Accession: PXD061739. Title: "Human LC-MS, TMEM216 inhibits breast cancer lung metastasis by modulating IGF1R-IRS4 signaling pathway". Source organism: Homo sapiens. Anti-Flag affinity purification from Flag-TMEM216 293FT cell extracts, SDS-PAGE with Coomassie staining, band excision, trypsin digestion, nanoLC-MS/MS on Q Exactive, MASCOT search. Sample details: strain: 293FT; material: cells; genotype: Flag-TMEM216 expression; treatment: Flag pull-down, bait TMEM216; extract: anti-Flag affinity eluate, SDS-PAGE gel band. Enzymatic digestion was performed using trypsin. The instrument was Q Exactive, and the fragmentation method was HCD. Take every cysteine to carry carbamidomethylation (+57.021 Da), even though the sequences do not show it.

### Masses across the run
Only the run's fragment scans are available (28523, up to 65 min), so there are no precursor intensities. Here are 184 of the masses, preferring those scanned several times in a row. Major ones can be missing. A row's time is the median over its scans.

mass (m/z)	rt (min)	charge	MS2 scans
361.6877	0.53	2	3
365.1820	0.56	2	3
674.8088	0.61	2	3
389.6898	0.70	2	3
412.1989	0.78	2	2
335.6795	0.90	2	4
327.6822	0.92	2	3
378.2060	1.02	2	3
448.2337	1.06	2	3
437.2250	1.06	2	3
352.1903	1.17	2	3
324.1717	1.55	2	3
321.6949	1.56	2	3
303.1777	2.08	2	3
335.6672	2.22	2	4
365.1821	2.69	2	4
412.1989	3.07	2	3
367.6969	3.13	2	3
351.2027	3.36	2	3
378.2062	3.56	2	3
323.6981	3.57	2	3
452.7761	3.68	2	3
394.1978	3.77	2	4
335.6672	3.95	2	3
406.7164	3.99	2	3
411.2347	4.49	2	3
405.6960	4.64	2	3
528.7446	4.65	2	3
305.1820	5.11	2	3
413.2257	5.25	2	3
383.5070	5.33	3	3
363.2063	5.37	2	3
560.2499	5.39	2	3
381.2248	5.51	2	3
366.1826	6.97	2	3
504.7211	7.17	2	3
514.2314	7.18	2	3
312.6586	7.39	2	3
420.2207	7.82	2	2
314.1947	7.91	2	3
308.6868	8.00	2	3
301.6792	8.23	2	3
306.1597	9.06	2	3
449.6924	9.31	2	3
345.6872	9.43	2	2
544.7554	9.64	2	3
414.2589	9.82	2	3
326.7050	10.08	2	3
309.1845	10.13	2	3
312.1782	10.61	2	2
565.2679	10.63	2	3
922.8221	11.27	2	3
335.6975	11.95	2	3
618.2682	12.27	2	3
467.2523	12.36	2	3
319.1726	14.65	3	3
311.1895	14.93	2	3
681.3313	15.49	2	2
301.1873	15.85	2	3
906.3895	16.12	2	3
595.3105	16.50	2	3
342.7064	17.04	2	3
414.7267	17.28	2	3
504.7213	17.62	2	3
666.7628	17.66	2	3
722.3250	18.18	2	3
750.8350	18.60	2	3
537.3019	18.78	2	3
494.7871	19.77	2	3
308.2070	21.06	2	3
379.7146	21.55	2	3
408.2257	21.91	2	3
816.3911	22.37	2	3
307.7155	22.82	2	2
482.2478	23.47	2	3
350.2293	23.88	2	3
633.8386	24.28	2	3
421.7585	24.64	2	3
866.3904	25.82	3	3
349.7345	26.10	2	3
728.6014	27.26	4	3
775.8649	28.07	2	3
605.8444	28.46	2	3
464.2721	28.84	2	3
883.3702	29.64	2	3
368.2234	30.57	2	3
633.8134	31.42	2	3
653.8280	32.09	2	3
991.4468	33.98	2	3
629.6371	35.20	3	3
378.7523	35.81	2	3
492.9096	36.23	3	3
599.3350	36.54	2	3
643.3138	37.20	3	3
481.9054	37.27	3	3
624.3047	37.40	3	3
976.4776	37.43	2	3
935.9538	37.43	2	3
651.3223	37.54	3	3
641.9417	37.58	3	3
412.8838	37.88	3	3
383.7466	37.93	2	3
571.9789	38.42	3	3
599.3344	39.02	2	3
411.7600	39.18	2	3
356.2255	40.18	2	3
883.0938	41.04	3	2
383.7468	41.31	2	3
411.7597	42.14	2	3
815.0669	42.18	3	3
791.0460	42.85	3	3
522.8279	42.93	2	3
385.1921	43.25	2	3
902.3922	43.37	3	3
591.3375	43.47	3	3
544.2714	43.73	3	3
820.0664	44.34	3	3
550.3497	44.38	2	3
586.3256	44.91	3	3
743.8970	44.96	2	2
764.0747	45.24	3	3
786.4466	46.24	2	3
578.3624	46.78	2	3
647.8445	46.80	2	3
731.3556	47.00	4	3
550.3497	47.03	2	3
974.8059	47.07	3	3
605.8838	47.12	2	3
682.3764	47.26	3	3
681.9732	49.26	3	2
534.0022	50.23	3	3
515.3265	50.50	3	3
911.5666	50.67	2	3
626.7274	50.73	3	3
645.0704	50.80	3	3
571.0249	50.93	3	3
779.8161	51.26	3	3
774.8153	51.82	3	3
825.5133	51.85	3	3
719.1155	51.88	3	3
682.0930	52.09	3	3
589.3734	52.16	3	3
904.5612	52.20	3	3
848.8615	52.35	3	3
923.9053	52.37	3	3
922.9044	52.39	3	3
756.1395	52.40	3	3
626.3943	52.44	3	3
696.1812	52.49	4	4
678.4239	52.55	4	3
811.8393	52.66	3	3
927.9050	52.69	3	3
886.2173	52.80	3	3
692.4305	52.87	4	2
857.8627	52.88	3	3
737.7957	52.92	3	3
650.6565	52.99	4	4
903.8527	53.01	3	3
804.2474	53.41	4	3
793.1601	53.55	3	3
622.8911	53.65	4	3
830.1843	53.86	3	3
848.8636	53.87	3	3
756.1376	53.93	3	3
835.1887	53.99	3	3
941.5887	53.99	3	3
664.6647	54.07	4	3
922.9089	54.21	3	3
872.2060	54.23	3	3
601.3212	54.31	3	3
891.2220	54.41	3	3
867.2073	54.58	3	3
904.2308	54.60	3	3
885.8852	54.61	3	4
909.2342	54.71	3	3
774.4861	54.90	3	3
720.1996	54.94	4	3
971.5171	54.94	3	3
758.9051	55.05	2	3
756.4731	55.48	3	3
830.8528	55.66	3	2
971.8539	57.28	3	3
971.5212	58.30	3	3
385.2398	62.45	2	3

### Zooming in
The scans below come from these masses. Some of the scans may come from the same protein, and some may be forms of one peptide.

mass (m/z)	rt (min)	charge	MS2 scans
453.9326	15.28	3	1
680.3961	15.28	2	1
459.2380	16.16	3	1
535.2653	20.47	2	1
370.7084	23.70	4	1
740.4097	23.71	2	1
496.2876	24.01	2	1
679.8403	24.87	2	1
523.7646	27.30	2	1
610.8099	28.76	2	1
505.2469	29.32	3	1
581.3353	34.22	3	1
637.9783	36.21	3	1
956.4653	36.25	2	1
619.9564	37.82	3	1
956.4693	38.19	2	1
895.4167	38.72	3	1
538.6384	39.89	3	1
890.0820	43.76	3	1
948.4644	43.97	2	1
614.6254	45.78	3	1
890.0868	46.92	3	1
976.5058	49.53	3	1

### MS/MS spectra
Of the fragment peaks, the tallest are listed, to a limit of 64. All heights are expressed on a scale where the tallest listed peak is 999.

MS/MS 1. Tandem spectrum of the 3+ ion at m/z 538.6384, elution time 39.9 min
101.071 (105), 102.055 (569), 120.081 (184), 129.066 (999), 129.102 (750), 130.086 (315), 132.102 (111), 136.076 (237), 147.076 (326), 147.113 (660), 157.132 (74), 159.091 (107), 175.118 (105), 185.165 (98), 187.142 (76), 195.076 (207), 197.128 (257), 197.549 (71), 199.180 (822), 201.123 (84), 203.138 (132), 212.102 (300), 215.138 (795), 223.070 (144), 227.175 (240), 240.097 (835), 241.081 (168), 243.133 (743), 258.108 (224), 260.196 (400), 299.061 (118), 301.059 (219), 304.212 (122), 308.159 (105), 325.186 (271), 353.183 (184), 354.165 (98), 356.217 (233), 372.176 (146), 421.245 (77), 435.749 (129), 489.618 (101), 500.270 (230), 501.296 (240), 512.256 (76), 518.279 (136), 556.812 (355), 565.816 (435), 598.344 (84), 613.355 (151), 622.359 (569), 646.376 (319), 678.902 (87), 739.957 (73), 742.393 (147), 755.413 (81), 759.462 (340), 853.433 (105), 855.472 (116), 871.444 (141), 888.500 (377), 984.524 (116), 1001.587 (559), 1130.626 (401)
Peak labels: 240.097 b2-H2O, 199.180 internal-II-CO, 215.138 internal-IE-CO, 129.102 y1-H2O, 243.133 internal-IE, 147.113 y1, 102.055 a1, 622.359 y10^2, 1001.587 y8, 565.816 y9^2, 1130.626 y9, 260.196 y2, 888.500 y7, 556.812 y9-H2O^2, 759.462 y6, 646.376 y5, 130.086 y1-NH3, 227.175 internal-II, 501.296 y8^2, 356.217 internal-IIE, 500.270 y4-H2O, 258.108 b2, 353.183 b3-H2O, 241.081 b2-NH3, 613.355 y10-H2O^2, 372.176 internal-ELE, 518.279 y4, 435.749 y7-H2O^2, 101.071 imm(Q), 354.165 b3-NH3, 678.902 y11^2
Putative peptide: EQIIELELKEEIK (prob. 0.99)
Protein: Stalled ribosome sensor GCN1 (GCN1, Q92616)

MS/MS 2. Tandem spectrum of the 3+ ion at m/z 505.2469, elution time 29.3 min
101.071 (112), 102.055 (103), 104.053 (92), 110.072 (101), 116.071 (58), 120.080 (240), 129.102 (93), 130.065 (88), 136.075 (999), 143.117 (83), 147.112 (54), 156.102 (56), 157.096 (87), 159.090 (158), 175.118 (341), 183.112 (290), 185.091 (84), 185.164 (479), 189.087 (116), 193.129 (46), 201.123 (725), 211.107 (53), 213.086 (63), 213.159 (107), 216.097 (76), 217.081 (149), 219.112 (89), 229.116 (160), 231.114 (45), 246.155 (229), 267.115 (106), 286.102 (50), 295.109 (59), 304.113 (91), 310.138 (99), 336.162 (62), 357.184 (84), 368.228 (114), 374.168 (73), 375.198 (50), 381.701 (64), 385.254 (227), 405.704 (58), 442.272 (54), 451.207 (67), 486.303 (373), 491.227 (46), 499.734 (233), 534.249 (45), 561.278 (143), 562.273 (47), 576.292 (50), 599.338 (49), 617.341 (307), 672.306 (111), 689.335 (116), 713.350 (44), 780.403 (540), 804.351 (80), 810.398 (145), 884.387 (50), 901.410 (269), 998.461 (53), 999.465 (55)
Peak labels: 185.164 a2, 175.118 y1, 901.410 y7, 499.734 y8^2, 246.155 y2, 159.090 imm(W), 561.278 y4, 689.335 y5, 101.071 imm(Q), 672.306 y5-NH3, 213.159 b2, 102.055 imm(E), 310.138 internal-PPD, 304.113 internal-SES, 357.184 y3-H2O, 804.351 y6, 451.207 y7^2, 336.162 y5-H2O^2, 999.465 y8 isotope, 998.461 y8, 286.102 internal-SES-H2O, 884.387 y7-NH3, 375.198 y3, 491.227 y8-NH3^2, 534.249 y9-H2O^2
Putative peptide: VISESPPDQWEAR (prob. 0.99)
Protein: Stalled ribosome sensor GCN1 (GCN1, Q92616)
Probable co-eluting peptide: EVYMTPLR/2 at m/z 504.76, with 229.116 b2, 385.254 y3, 486.303 y4, 617.341 y5, 780.403 y6

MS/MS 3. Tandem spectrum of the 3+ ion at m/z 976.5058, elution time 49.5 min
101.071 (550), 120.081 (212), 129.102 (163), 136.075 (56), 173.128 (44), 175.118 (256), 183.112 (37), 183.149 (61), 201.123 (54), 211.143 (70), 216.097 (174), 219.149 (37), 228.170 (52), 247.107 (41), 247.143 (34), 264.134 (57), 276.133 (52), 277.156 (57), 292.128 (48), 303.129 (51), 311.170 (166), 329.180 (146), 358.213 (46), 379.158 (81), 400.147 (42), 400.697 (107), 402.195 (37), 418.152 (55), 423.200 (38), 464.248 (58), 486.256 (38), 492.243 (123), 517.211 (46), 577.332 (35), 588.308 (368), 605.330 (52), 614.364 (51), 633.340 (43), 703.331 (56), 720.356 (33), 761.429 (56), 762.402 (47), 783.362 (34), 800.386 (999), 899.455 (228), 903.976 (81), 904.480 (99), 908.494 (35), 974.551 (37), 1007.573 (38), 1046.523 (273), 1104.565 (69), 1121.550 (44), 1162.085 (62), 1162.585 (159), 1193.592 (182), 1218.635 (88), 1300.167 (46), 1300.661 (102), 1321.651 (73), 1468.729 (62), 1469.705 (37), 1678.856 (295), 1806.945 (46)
Peak labels: 800.386 y7, 101.071 imm(Q), 588.308 y5, 1678.856 y14, 1046.523 y9, 175.118 y1, 899.455 y8, 120.081 imm(F), 1193.592 y10, 216.097 internal-SQ, 311.170 b3-H2O, 1162.585 y20^2 isotope, 329.180 b3, 492.243 b4, 400.697 y7^2, 1300.661 y22^2 isotope, 904.480 y15^2 isotope, 1218.635 y21^2, 903.976 y15^2, 379.158 internal-SQY, 1321.651 y11, 211.143 internal-PL, 1104.565 y19^2, 1468.729 y12, 1162.085 y20^2, 183.149 internal-PL-CO, 464.248 a4, 277.156 internal-YL, 264.134 internal-QY-CO, 703.331 y6, 136.075 imm(Y), 418.152 internal-DSSQ, 201.123 b2, 276.133 internal-FQ, 228.170 internal-VK, 605.330 b5, 303.129 internal-SSQ, 292.128 internal-QY, 1806.945 y15, 358.213 internal-PLF, 1300.167 y22^2, 1121.550 b10, 173.128 a2, 633.340 internal-PLFQF, 423.200 internal-FQF, 183.112 b2-H2O, 402.195 internal-SSQV, 219.149 internal-FV-CO, 577.332 a5, 247.143 internal-FV, 783.362 y7-NH3, 720.356 b6
Putative peptide: LSQYLDSSQVKPLFQFFVPDALNDR (prob. 0.99)
Protein: Stalled ribosome sensor GCN1 (GCN1, Q92616)

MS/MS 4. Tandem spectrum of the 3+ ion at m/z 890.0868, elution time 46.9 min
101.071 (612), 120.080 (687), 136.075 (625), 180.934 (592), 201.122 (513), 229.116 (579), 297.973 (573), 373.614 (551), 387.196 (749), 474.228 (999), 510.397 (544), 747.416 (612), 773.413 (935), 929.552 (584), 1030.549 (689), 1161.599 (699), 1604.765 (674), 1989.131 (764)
Peak labels: 474.228 y4, 773.413 y7, 387.196 y3, 1161.599 y11, 1030.549 y10, 101.071 imm(Q)
Putative peptide: MTTQSPLNQSSM[+15.9949]NAMGSLSVLSPDR (prob. 0.40); or M[+15.9949]TTQSPLNQSSMNAMGSLSVLSPDR (prob. 0.20)
The peaks do not settle the modification site.
Protein: Stalled ribosome sensor GCN1 (GCN1, Q92616), if the peptide is right

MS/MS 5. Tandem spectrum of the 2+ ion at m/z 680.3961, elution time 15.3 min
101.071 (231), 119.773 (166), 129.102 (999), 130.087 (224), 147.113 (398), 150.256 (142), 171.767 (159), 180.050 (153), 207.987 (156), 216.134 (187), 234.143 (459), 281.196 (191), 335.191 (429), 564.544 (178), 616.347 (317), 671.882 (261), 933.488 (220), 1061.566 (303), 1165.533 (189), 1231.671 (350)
Peak labels: 129.102 y1-H2O, 234.143 y2, 335.191 y3, 147.113 y1, 1231.671 y11, 616.347 y11^2, 1061.566 y9, 671.882 parent-NH3^2, 101.071 imm(Q), 130.087 y1-NH3, 933.488 y8, 281.196 b3-H2O, 216.134 y2-H2O
Putative peptide: KGIKEEVQLTSK (prob. 0.99)
Protein: Stalled ribosome sensor GCN1 (GCN1, Q92616)

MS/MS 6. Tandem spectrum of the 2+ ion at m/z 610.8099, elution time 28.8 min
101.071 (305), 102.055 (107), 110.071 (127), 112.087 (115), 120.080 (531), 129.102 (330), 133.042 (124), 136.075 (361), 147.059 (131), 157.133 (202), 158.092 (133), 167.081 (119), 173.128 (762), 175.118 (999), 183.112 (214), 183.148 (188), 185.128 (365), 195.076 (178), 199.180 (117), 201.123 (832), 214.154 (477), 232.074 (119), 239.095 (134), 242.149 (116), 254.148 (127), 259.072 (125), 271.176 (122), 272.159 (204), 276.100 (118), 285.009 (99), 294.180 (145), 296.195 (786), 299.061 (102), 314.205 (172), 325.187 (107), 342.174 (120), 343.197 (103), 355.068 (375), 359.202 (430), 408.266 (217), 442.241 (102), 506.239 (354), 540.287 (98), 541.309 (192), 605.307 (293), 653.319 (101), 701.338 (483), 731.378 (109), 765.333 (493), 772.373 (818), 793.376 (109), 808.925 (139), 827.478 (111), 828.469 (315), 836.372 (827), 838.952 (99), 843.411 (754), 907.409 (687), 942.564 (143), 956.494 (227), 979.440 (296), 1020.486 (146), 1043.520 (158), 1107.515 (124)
Peak labels: 175.118 y1, 201.123 b2, 836.372 y7, 772.373 y7-CH4SO, 296.195 b3-H2O, 173.128 a2, 843.411 y8-CH4SO, 907.409 y8, 765.333 y6, 701.338 y6-CH4SO, 359.202 y3, 185.128 internal-LA, 506.239 y4, 605.307 y5, 956.494 y9-CH4SO, 183.112 b2-H2O, 272.159 internal-SLA, 157.133 internal-LA-CO, 541.309 y5-CH4SO, 314.205 b3, 1043.520 y10-CH4SO, 1020.486 y9, 158.092 y1-NH3, 254.148 internal-SLA-H2O, 133.042 imm(C(cam)), 1107.515 y10, 342.174 y3-NH3, 232.074 internal-AC, 112.087 imm(R-NH3), 343.197 internal-SLAA, 442.241 y4-CH4SO
Putative peptide: LSLAACVM[+15.9949]PSR (prob. 0.99)
Protein: Stalled ribosome sensor GCN1 (GCN1, Q92616)

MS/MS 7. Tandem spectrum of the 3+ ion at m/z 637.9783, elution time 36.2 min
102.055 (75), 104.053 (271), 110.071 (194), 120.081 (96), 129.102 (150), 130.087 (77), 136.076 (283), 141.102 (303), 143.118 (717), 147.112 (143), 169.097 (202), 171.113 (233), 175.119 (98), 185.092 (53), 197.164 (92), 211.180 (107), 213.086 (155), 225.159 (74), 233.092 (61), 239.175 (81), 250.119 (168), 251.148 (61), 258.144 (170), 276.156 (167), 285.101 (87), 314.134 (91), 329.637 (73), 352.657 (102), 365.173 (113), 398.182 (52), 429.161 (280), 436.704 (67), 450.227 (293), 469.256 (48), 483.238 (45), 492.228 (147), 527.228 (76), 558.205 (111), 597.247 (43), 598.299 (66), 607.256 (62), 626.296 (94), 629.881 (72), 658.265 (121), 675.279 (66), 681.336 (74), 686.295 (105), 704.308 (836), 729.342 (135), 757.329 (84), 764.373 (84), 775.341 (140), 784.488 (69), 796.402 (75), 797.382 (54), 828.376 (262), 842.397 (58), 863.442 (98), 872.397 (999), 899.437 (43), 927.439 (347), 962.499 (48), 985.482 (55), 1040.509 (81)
Peak labels: 872.397 y8, 704.308 y6, 143.118 a2, 927.439 b8, 141.102 internal-PA-CO, 429.161 internal-PDTD, 104.053 imm(M), 828.376 b7, 171.113 b2, 169.097 internal-PA, 110.071 imm(H), 258.144 y2-H2O, 276.156 y2, 213.086 internal-PD, 129.102 y1-H2O, 492.228 y4, 147.112 y1, 775.341 y7, 558.205 internal-PDTDE, 686.295 y6-H2O, 352.657 y6^2, 863.442 b8-CH4SO, 314.134 internal-PDT, 285.101 internal-HM[+15.9949], 757.329 y7-H2O, 764.373 b7-CH4SO, 130.087 y1-NH3, 527.228 internal-ELHM[+15.9949], 102.055 imm(E), 681.336 b6, 436.704 y8^2, 607.256 y5, 251.148 internal-LH, 985.482 y9, 797.382 y14-NH3^2, 185.092 internal-PD-CO, 398.182 internal-LHM[+15.9949], 597.247 internal-PAPDTD
Putative peptide: GLMELHM[+15.9949]VLPAPDTDEK (prob. 0.90); or GLM[+15.9949]ELHMVLPAPDTDEK (prob. 0.05)
The peaks do not settle the modification site.
Protein: Stalled ribosome sensor GCN1 (GCN1, Q92616)

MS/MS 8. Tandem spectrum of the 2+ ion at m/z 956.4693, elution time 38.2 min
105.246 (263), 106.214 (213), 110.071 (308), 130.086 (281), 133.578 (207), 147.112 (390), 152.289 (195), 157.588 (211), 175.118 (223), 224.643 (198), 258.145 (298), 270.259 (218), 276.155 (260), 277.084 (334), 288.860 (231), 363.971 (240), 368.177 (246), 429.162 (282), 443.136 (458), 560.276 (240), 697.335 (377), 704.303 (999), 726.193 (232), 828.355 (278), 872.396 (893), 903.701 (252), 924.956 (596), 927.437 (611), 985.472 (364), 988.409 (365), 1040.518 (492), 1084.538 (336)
The same neutral mass as scan 7, at another charge, but 2 min later. A modification may sit on another residue here, which would move the fragments between the two sites. Recurring here: scan 7's b8, y1, y2, y6, y8 and y9.
Peak labels: 704.303 y6, 872.396 y8, 927.437 b8, 1040.518 b9, 147.112 y1, 697.335 b6, 985.472 y9, 1084.538 y10, 277.084 internal-M[+15.9949]E, 110.071 imm(H), 258.145 y2-H2O, 429.162 internal-PDTD, 130.086 y1-NH3, 828.355 b7, 276.155 y2, 560.276 b5
Putative peptide: GLM[+15.9949]ELHMVLPAPDTDEK (prob. 0.90)
Protein: Stalled ribosome sensor GCN1 (GCN1, Q92616)

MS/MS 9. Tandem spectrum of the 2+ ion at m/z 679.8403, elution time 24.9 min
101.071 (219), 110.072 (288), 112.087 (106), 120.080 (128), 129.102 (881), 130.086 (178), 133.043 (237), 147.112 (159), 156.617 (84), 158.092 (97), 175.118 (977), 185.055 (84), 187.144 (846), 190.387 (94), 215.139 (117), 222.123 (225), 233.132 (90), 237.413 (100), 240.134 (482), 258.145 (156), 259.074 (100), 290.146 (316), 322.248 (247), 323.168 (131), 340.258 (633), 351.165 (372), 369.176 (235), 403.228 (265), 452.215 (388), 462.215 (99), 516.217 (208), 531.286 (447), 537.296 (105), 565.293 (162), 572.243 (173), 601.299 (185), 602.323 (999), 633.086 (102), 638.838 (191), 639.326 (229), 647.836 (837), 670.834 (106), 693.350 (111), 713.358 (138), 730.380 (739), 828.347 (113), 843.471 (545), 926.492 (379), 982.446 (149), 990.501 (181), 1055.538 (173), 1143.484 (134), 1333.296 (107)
Peak labels: 602.323 y5, 175.118 y1, 647.836 parent-CH4SO^2, 730.380 y6, 843.471 y7, 240.134 b2, 531.286 y4, 452.215 b4-CH4SO, 351.165 b3-H2O, 290.146 y2, 403.228 y3, 369.176 b3, 222.123 b2-H2O, 101.071 imm(Q), 990.501 y8, 1055.538 y9-CH4SO, 565.293 b5-CH4SO, 258.145 internal-KE, 713.358 y6-NH3, 693.350 b6-CH4SO, 670.834 parent-H2O^2, 112.087 imm(R-NH3), 158.092 y1-NH3
Putative peptide: [-17.0265]-QKEM[+15.9949]LQAQLDR (prob. 0.99)
Protein: Stalled ribosome sensor GCN1 (GCN1, Q92616)

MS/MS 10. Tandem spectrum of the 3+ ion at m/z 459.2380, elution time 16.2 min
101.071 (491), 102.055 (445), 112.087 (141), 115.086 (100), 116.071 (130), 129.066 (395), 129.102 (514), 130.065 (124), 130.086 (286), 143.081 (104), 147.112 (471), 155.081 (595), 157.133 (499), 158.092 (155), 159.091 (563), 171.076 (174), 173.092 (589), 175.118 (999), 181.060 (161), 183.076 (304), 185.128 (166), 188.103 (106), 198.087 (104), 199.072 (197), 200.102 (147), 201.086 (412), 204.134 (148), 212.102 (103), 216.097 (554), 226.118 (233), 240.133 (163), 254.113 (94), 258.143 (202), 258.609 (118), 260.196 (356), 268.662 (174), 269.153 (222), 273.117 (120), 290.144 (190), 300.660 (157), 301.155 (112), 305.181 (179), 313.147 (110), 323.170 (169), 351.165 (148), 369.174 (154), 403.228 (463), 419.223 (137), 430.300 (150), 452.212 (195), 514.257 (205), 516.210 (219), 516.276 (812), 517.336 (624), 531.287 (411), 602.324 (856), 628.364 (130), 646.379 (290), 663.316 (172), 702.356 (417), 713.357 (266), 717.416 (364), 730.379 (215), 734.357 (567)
Against scan 9, the neutral mass is about 17.03 Da heavier. The peaks in common include that scan's y1, y2, y3, y4, y5 and y6.
Peak labels: 175.118 y1, 602.324 y5, 101.071 a1, 403.228 y3, 102.055 imm(E), 531.287 y4, 713.357 y6-NH3, 516.210 b4-NH3, 730.379 y6, 514.257 y4-NH3, 290.144 y2, 240.133 b2-NH3, 158.092 y1-NH3, 369.174 b3-NH3, 112.087 imm(R-NH3), 273.117 y2-NH3, 258.609 b4-NH3^2
Putative peptide: QKEM[+15.9949]LQAQLDR (prob. 0.99)
Protein: Stalled ribosome sensor GCN1 (GCN1, Q92616)
Probable co-eluting peptide: TNWPNTGK/2 at m/z 459.23, with 147.112 y1, 204.134 y2, 216.097 b2, 305.181 y3, 419.223 y4, 516.276 y5, 702.356 y6

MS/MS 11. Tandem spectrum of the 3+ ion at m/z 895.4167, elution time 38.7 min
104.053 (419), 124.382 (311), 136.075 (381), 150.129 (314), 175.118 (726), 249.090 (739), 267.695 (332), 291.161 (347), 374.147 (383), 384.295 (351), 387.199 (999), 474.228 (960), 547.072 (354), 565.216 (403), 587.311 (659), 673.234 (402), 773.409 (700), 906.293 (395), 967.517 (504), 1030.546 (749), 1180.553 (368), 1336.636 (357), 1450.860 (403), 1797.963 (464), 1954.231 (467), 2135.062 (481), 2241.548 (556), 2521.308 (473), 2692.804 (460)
Peak labels: 387.199 y3, 474.228 y4, 1030.546 y10, 249.090 b2, 175.118 y1, 773.409 y7, 587.311 y5, 104.053 imm(M)
Putative peptide: M[+15.9949]TTQSPLNQSSMNAM[+15.9949]GSLSVLSPDR (prob. 0.60); or M[+15.9949]TTQSPLNQSSM[+15.9949]NAMGSLSVLSPDR (prob. 0.25)
The peaks do not settle the modification site.
Protein: Stalled ribosome sensor GCN1 (GCN1, Q92616)

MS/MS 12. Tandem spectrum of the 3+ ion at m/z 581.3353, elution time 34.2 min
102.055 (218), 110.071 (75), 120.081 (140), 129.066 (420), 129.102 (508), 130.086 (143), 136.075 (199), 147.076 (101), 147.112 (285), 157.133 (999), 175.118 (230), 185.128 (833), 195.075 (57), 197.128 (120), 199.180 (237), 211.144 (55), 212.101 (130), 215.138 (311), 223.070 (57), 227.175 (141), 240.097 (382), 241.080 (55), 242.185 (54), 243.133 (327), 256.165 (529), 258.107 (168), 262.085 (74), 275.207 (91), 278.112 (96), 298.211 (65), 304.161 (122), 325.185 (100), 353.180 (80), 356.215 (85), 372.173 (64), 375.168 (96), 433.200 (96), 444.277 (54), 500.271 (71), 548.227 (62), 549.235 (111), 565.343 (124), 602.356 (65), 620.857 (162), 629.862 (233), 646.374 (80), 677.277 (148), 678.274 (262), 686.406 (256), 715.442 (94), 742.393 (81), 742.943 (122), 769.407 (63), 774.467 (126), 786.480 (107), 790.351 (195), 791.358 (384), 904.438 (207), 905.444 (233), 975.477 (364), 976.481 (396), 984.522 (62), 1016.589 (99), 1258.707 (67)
Relative to scan 1, the neutral mass is about 128.09 Da heavier. Shared peaks include that scan's b2 and y1. Shifted by that mass, divided by the ion's charge: scan 1's y4 to 646.374 (y5 here), y5 to 774.467 (y6 here), y7 to 1016.589 (y8 here), y8^2 to 565.343 (y9^2 here), y9 to 1258.707 (y10 here).
Peak labels: 129.102 y1-H2O, 240.097 b2-H2O, 147.112 y1, 686.406 y11^2, 629.862 y10^2, 102.055 a1, 258.107 b2, 620.857 y10-H2O^2, 130.086 y1-NH3, 774.467 y6, 565.343 y9^2, 742.943 y12^2, 1016.589 y8, 275.207 y2, 356.215 internal-IIE, 646.374 y5, 353.180 b3-H2O, 500.271 internal-ELKE, 1258.707 y10, 372.173 internal-ELE, 241.080 b2-NH3, 444.277 y7^2
Putative peptide: EQIIELELKEEIKK (prob. 0.99)
Protein: Stalled ribosome sensor GCN1 (GCN1, Q92616)
Probable co-eluting peptide: ALALLEDEER/2 at m/z 579.80, with 175.118 y1, 185.128 b2, 256.165 b3, 304.161 y2, 433.200 y3, 548.227 y4, 790.351 y6

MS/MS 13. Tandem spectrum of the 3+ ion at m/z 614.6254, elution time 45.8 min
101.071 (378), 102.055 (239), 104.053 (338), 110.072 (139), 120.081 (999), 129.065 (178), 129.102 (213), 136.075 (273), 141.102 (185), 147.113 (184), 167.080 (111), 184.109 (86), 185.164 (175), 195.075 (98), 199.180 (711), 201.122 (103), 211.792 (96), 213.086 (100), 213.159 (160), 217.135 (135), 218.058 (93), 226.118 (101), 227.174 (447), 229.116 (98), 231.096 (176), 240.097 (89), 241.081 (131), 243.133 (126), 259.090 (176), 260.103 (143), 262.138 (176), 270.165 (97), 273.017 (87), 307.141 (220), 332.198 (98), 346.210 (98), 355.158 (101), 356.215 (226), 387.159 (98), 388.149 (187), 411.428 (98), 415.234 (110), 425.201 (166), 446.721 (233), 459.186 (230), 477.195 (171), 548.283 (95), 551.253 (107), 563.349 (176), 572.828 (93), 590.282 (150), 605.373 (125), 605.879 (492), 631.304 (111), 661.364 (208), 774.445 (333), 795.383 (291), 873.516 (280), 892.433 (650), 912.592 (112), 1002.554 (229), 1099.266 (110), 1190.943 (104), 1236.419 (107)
Peak labels: 120.081 imm(F), 892.433 y8, 101.071 imm(Q), 104.053 imm(M), 795.383 y7, 136.075 imm(Y), 102.055 a1, 446.721 y8^2, 459.186 b4-H2O, 129.102 y1-H2O, 388.149 b3-H2O, 147.113 y1, 231.096 a2, 259.090 b2, 262.138 y2, 477.195 b4, 425.201 y3, 590.282 b5, 241.081 b2-H2O, 631.304 internal-PAGELY, 226.118 internal-PAG, 355.158 internal-PAGE
Putative peptide: EEFAIMQTPAGELYDK (prob. 0.99)
Protein: Stalled ribosome sensor GCN1 (GCN1, Q92616)
Probable co-eluting peptide: LLEVIILQCK/2 at m/z 614.87, with 227.174 b2, 307.141 y2, 356.215 b3, 548.283 y4, 661.364 y5, 774.445 y6, 873.516 y7, 1002.554 y8

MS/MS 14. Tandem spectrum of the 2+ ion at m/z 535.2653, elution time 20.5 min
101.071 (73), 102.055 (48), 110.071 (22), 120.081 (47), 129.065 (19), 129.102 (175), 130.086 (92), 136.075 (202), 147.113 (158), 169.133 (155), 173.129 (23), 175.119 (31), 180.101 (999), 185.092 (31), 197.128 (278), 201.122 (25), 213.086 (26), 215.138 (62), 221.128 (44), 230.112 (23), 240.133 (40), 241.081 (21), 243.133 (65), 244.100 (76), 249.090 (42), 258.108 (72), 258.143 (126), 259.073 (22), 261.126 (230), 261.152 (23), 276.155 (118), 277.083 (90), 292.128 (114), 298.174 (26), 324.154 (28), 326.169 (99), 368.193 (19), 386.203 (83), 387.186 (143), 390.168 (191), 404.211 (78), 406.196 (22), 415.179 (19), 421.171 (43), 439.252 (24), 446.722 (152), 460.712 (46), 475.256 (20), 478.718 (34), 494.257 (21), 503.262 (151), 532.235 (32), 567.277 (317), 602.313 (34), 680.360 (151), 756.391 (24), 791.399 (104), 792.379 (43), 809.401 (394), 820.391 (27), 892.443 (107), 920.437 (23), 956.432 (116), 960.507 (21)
Peak labels: 809.401 y6, 567.277 y4, 197.128 b2-CH4SO, 261.126 b2, 136.075 imm(Y), 390.168 b3, 129.102 y1-H2O, 147.113 y1, 446.722 y7-CH4SO^2, 680.360 y5, 503.262 parent-CH4SO^2, 387.186 y3-NH3, 258.143 y2-H2O, 276.155 y2, 956.432 y7, 292.128 internal-YQ, 892.443 y7-CH4SO, 791.399 y6-H2O, 326.169 b3-CH4SO, 130.086 y1-NH3, 277.083 internal-M[+15.9949]E, 386.203 y3-H2O, 404.211 y3, 101.071 imm(Q), 258.108 internal-QE, 243.133 internal-EI, 215.138 internal-EI-CO, 102.055 imm(E), 421.171 internal-YQE, 792.379 y6-NH3, 249.090 internal-M[+15.9949]E-CO, 478.718 y7^2, 602.313 b5-CH4SO, 439.252 b4-CH4SO, 230.112 internal-QE-CO, 259.073 internal-M[+15.9949]E-H2O, 406.196 internal-EIY
Putative peptide: LM[+15.9949]EIYQEK (prob. 0.99)
Protein: Stalled ribosome sensor GCN1 (GCN1, Q92616)

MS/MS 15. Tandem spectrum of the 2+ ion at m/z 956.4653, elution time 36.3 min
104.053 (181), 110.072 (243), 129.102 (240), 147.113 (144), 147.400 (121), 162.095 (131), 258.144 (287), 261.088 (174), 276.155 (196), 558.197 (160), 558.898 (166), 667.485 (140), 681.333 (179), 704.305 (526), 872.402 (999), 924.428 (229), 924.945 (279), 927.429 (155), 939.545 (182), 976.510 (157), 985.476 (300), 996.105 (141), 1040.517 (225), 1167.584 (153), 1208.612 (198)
The same neutral mass as scan 7, at another charge and at about the same time. The peaks in common include that scan's b6, b8, y1, y2, y6, y8 and y9.
Peak labels: 872.402 y8, 704.305 y6, 985.476 y9, 258.144 y2-H2O, 110.072 imm(H), 129.102 y1-H2O, 1040.517 b9, 1208.612 b11, 276.155 y2, 104.053 imm(M), 681.333 b6, 261.088 internal-ME, 558.197 internal-PDTDE, 927.429 b8, 1167.584 y11-CH4SO, 147.113 y1
Putative peptide: GLMELHM[+15.9949]VLPAPDTDEK (prob. 0.85)
Protein: Stalled ribosome sensor GCN1 (GCN1, Q92616)

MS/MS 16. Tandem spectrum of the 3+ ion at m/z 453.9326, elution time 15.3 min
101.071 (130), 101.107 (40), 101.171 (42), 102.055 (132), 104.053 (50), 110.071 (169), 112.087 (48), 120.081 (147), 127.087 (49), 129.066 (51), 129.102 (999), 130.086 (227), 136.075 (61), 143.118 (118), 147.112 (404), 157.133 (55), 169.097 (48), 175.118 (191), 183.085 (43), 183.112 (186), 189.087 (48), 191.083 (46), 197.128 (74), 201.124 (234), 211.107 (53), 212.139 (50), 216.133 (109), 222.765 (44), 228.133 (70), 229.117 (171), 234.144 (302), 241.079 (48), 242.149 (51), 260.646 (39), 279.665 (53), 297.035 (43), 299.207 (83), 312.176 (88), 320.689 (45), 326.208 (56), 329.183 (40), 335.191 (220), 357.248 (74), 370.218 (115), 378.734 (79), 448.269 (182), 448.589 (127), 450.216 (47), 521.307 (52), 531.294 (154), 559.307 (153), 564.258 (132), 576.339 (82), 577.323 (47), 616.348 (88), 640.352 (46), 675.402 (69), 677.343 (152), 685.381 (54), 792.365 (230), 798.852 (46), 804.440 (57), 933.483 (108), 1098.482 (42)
Same neutral mass as scan 5, at another charge and at about the same time. Shared peaks include scan 5's y1, y2, y3, y8 and y11^2.
Peak labels: 129.102 y1-H2O, 147.112 y1, 234.144 y2, 130.086 y1-NH3, 335.191 y3, 448.269 y4, 531.294 y9^2, 559.307 y5-NH3, 102.055 imm(E), 101.071 imm(Q), 216.133 y2-H2O, 933.483 y8, 616.348 y11^2, 299.207 b3, 576.339 y5, 675.402 y6, 804.440 y7, 685.381 b6, 279.665 y5-H2O^2, 169.097 b2-NH3, 101.107 a1
Putative peptide: KGIKEEVQLTSK (prob. 0.99)
Protein: Stalled ribosome sensor GCN1 (GCN1, Q92616)

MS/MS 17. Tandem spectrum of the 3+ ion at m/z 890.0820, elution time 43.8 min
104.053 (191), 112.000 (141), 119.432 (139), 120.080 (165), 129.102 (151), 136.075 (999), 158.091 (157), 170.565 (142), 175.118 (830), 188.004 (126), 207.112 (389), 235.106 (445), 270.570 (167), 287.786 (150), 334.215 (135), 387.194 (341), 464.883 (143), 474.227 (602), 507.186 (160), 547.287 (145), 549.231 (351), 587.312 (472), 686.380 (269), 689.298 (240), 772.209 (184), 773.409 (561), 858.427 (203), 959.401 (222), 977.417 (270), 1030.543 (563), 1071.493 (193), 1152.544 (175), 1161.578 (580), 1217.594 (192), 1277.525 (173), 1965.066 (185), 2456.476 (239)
Peak labels: 175.118 y1, 474.227 y4, 1161.578 y11, 1030.543 y10, 773.409 y7, 587.312 y5, 549.231 b5, 387.194 y3, 686.380 y6, 104.053 imm(M), 158.091 y1-NH3
Putative peptide: MTTQSPLNQSSM[+15.9949]NAMGSLSVLSPDR (prob. 0.85)
Protein: Stalled ribosome sensor GCN1 (GCN1, Q92616)

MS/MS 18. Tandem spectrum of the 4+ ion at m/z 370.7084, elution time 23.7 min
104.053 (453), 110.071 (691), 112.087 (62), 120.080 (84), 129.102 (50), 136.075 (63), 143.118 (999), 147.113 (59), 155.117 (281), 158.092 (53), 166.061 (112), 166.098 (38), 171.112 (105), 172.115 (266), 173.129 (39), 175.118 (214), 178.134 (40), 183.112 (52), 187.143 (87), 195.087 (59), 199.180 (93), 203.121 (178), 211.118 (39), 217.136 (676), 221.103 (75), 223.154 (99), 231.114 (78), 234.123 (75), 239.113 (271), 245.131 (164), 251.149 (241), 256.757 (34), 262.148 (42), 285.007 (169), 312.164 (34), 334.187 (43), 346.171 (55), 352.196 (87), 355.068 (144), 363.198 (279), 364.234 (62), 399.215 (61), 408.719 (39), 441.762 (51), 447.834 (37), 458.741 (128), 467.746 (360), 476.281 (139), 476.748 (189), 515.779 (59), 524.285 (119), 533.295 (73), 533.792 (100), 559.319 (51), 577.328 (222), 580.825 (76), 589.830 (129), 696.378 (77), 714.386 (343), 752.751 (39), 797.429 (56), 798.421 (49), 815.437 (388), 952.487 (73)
Peak labels: 143.118 a2, 110.071 imm(H), 217.136 internal-ML-CO, 104.053 imm(M), 815.437 y7, 467.746 y8-H2O^2, 714.386 y6, 363.198 y3, 239.113 internal-HT, 251.149 internal-LH, 577.328 y5, 175.118 y1, 476.748 y8^2, 203.121 internal-VM-CO, 245.131 internal-ML, 476.281 y4, 589.830 y10^2, 524.285 y9-H2O^2, 171.112 b2, 223.154 internal-LH-CO, 352.196 internal-LHT, 231.114 internal-VM, 696.378 y6-H2O, 580.825 y10-H2O^2, 221.103 internal-HT-H2O, 533.295 y9^2, 952.487 y8, 112.087 imm(R-NH3), 364.234 internal-LLH, 399.215 y7-H2O^2, 797.429 y7-H2O, 346.171 y3-NH3, 158.092 y1-NH3, 559.319 b10^2, 798.421 y7-NH3, 334.187 internal-LHT-H2O, 262.148 y2, 211.118 internal-HT-CO
Putative peptide: AVMLLHTHTITSR (prob. 0.99)
Protein: Stalled ribosome sensor GCN1 (GCN1, Q92616)

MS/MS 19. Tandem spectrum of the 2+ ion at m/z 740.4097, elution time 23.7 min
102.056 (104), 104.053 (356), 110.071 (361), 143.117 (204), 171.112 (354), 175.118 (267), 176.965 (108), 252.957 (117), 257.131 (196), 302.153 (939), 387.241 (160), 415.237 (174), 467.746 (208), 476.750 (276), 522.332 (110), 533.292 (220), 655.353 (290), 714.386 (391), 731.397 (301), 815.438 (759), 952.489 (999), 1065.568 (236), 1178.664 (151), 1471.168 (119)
The same neutral mass as scan 18, in a different charge state and at about the same time. Recurring here: scan 18's b2, y1, y6, y7, y8, y8^2 and y9^2.
Peak labels: 952.489 y8, 302.153 b3, 815.438 y7, 714.386 y6, 110.071 imm(H), 104.053 imm(M), 171.112 b2, 731.397 parent-H2O^2, 655.353 y11^2, 476.750 y8^2, 175.118 y1, 1065.568 y9, 533.292 y9^2, 467.746 y8-H2O^2, 143.117 a2, 415.237 b4, 387.241 a4, 1178.664 y10
Putative peptide: AVMLLHTHTITSR (prob. 0.99)
Protein: Stalled ribosome sensor GCN1 (GCN1, Q92616)

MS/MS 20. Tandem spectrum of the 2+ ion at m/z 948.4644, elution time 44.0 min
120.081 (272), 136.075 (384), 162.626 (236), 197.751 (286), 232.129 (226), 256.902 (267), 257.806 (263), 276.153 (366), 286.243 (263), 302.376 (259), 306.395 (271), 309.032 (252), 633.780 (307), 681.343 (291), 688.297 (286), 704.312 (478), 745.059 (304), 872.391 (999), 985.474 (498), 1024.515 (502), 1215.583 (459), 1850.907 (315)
Against scan 7, the neutral mass is about 16.00 Da lighter. Shared peaks include that scan's b6, y2, y6, y8 and y9.
Peak labels: 872.391 y8, 1024.515 b9, 985.474 y9, 704.312 y6, 1215.583 y11, 276.153 y2, 681.343 b6
Putative peptide: GLMELHMVLPAPDTDEK (prob. 0.90)
Protein: Stalled ribosome sensor GCN1 (GCN1, Q92616)

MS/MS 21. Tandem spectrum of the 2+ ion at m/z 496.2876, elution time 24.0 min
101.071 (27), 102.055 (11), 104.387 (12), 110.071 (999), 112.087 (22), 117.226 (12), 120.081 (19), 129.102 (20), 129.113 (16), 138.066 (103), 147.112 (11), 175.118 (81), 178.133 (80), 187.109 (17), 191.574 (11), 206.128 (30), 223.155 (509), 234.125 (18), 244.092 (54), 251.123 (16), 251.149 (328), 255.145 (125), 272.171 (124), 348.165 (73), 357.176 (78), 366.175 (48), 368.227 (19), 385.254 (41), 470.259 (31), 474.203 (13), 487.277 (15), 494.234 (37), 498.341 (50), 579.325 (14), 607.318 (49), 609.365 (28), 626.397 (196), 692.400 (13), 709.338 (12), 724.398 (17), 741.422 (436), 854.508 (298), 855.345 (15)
Peak labels: 110.071 imm(H), 223.155 a2, 741.422 y6, 251.149 b2, 854.508 y7, 626.397 y5, 255.145 y2-NH3, 272.171 y2, 175.118 y1, 357.176 internal-LDQ, 348.165 b3-H2O, 244.092 internal-DQ, 498.341 y4, 607.318 b5, 366.175 b3, 385.254 y3, 494.234 b4, 470.259 internal-LDQI, 609.365 y5-NH3, 101.071 imm(Q), 112.087 imm(R-NH3), 368.227 y3-NH3, 724.398 y6-NH3, 129.113 imm(R), 487.277 parent-H2O^2, 579.325 a5
Putative peptide: HLDQIIPR (prob. 0.99)
Protein: Stalled ribosome sensor GCN1 (GCN1, Q92616)

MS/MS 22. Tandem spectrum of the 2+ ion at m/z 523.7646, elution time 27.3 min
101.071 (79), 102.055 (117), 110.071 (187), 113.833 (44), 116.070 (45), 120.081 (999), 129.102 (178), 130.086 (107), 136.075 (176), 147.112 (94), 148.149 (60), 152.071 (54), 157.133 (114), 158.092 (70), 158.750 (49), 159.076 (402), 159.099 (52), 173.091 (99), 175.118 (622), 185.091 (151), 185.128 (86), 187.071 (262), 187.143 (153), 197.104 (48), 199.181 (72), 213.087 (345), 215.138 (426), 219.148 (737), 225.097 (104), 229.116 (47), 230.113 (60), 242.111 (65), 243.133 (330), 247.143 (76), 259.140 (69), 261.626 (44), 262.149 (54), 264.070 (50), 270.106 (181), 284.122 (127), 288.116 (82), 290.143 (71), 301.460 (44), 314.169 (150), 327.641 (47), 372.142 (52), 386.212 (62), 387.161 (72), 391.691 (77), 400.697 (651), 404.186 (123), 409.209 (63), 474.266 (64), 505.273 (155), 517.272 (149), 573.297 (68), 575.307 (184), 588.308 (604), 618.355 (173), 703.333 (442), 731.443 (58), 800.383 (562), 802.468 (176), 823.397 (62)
Relative to scan 3, this peptide measures about 1880.98 Da lighter. Recurring here: that scan's y1, y5, y6, y7 and y7^2.
Peak labels: 120.081 imm(F), 219.148 a2, 400.697 y7^2, 175.118 y1, 588.308 y5, 800.383 y7, 703.333 y6, 159.076 internal-DA-CO, 213.087 internal-PD, 187.071 internal-DA, 185.091 internal-PD-CO, 517.272 y4, 284.122 internal-PDA, 404.186 y3, 157.133 internal-AL-CO, 185.128 internal-AL, 391.691 y7-H2O^2, 247.143 b2, 387.161 y3-NH3, 290.143 y2, 158.092 y1-NH3, 259.140 y4^2
Putative peptide: FVPDALNDR (prob. 0.99)
Protein: Stalled ribosome sensor GCN1 (GCN1, Q92616)

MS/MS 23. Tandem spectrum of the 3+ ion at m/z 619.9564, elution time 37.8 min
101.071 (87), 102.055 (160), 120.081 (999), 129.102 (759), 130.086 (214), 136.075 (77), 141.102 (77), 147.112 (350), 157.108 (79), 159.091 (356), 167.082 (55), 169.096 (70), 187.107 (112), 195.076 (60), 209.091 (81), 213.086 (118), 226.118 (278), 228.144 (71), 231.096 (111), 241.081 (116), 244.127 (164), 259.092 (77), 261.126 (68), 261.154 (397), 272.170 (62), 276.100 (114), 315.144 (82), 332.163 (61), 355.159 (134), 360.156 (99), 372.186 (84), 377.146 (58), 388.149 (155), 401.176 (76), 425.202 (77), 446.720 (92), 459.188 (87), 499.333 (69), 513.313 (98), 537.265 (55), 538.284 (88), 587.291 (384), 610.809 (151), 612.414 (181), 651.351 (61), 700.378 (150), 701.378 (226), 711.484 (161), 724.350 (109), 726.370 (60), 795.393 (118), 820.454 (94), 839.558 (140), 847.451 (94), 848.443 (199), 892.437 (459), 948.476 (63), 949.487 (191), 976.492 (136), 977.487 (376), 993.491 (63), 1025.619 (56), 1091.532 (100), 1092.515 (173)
Against scan 13, this peptide measures about 15.99 Da heavier. The peaks in common include that scan's b2, y1, y3, y7, y8 and y8^2.
Peak labels: 120.081 imm(F), 129.102 y1-H2O, 892.437 y8, 147.112 y1, 226.118 internal-PAG, 130.086 y1-NH3, 244.127 y2-H2O, 102.055 a1, 388.149 b3-H2O, 355.159 internal-PAGE, 795.393 y7, 241.081 b2-H2O, 231.096 a2, 724.350 y6, 446.720 y8^2, 538.284 y4, 459.188 b4-H2O, 101.071 imm(Q), 425.202 y3, 259.092 b2, 136.075 imm(Y), 993.491 y9, 332.163 internal-AIM[+15.9949], 377.146 internal-M[+15.9949]QT
Putative peptide: EEFAIM[+15.9949]QTPAGELYDK (prob. 0.99)
Protein: Stalled ribosome sensor GCN1 (GCN1, Q92616)
Probable co-eluting peptide: RAPFDLFENK/2 at m/z 618.82, with 228.144 b2, 261.154 y2, 537.265 y4, 587.291 b5, 700.378 b6, 976.492 b8

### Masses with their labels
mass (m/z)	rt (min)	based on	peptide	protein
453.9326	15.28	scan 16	KGIKEEVQLTSK	GCN1
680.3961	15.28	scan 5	KGIKEEVQLTSK	GCN1
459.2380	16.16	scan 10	QKEM[+15.9949]LQAQLDR	GCN1
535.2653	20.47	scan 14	LM[+15.9949]EIYQEK	GCN1
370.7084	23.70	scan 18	AVMLLHTHTITSR	GCN1
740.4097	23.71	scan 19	AVMLLHTHTITSR	GCN1
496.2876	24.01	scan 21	HLDQIIPR	GCN1
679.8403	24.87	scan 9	[-17.0265]-QKEM[+15.9949]LQAQLDR	GCN1
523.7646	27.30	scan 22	FVPDALNDR	GCN1
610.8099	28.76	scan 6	LSLAACVM[+15.9949]PSR	GCN1
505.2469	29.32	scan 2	VISESPPDQWEAR	GCN1
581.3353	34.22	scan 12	EQIIELELKEEIKK	GCN1
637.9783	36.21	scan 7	GLMELHM[+15.9949]VLPAPDTDEK (site uncertain)	GCN1
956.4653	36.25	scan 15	GLMELHM[+15.9949]VLPAPDTDEK	GCN1
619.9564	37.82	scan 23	EEFAIM[+15.9949]QTPAGELYDK	GCN1
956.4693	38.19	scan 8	GLM[+15.9949]ELHMVLPAPDTDEK	GCN1
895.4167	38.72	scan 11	M[+15.9949]TTQSPLNQSSMNAM[+15.9949]GSLSVLSPDR (site uncertain)	GCN1
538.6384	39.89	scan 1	EQIIELELKEEIK	GCN1
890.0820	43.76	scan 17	MTTQSPLNQSSM[+15.9949]NAMGSLSVLSPDR	GCN1
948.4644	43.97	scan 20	GLMELHMVLPAPDTDEK	GCN1
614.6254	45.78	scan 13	EEFAIMQTPAGELYDK	GCN1
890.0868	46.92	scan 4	MTTQSPLNQSSM[+15.9949]NAMGSLSVLSPDR (only a guess)	GCN1, if the peptide is right
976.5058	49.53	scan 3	LSQYLDSSQVKPLFQFFVPDALNDR	GCN1

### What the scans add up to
- Scans 1, 2, 3, 5, 6, 7, 8, 9, 10, 11, 12, 13, 14, 15, 16, 17, 18, 19, 20, 21, 22 and 23: 14 peptides of Stalled ribosome sensor GCN1 (GCN1, Q92616). These scans cover residues 705-737, 761-776, 803-816, 818-840, 902-912, 950-962, 1105-1121, 1201-1208, 1222-1234 and 1244-1268 of its 2671 residues. Scan 4 may belong here too.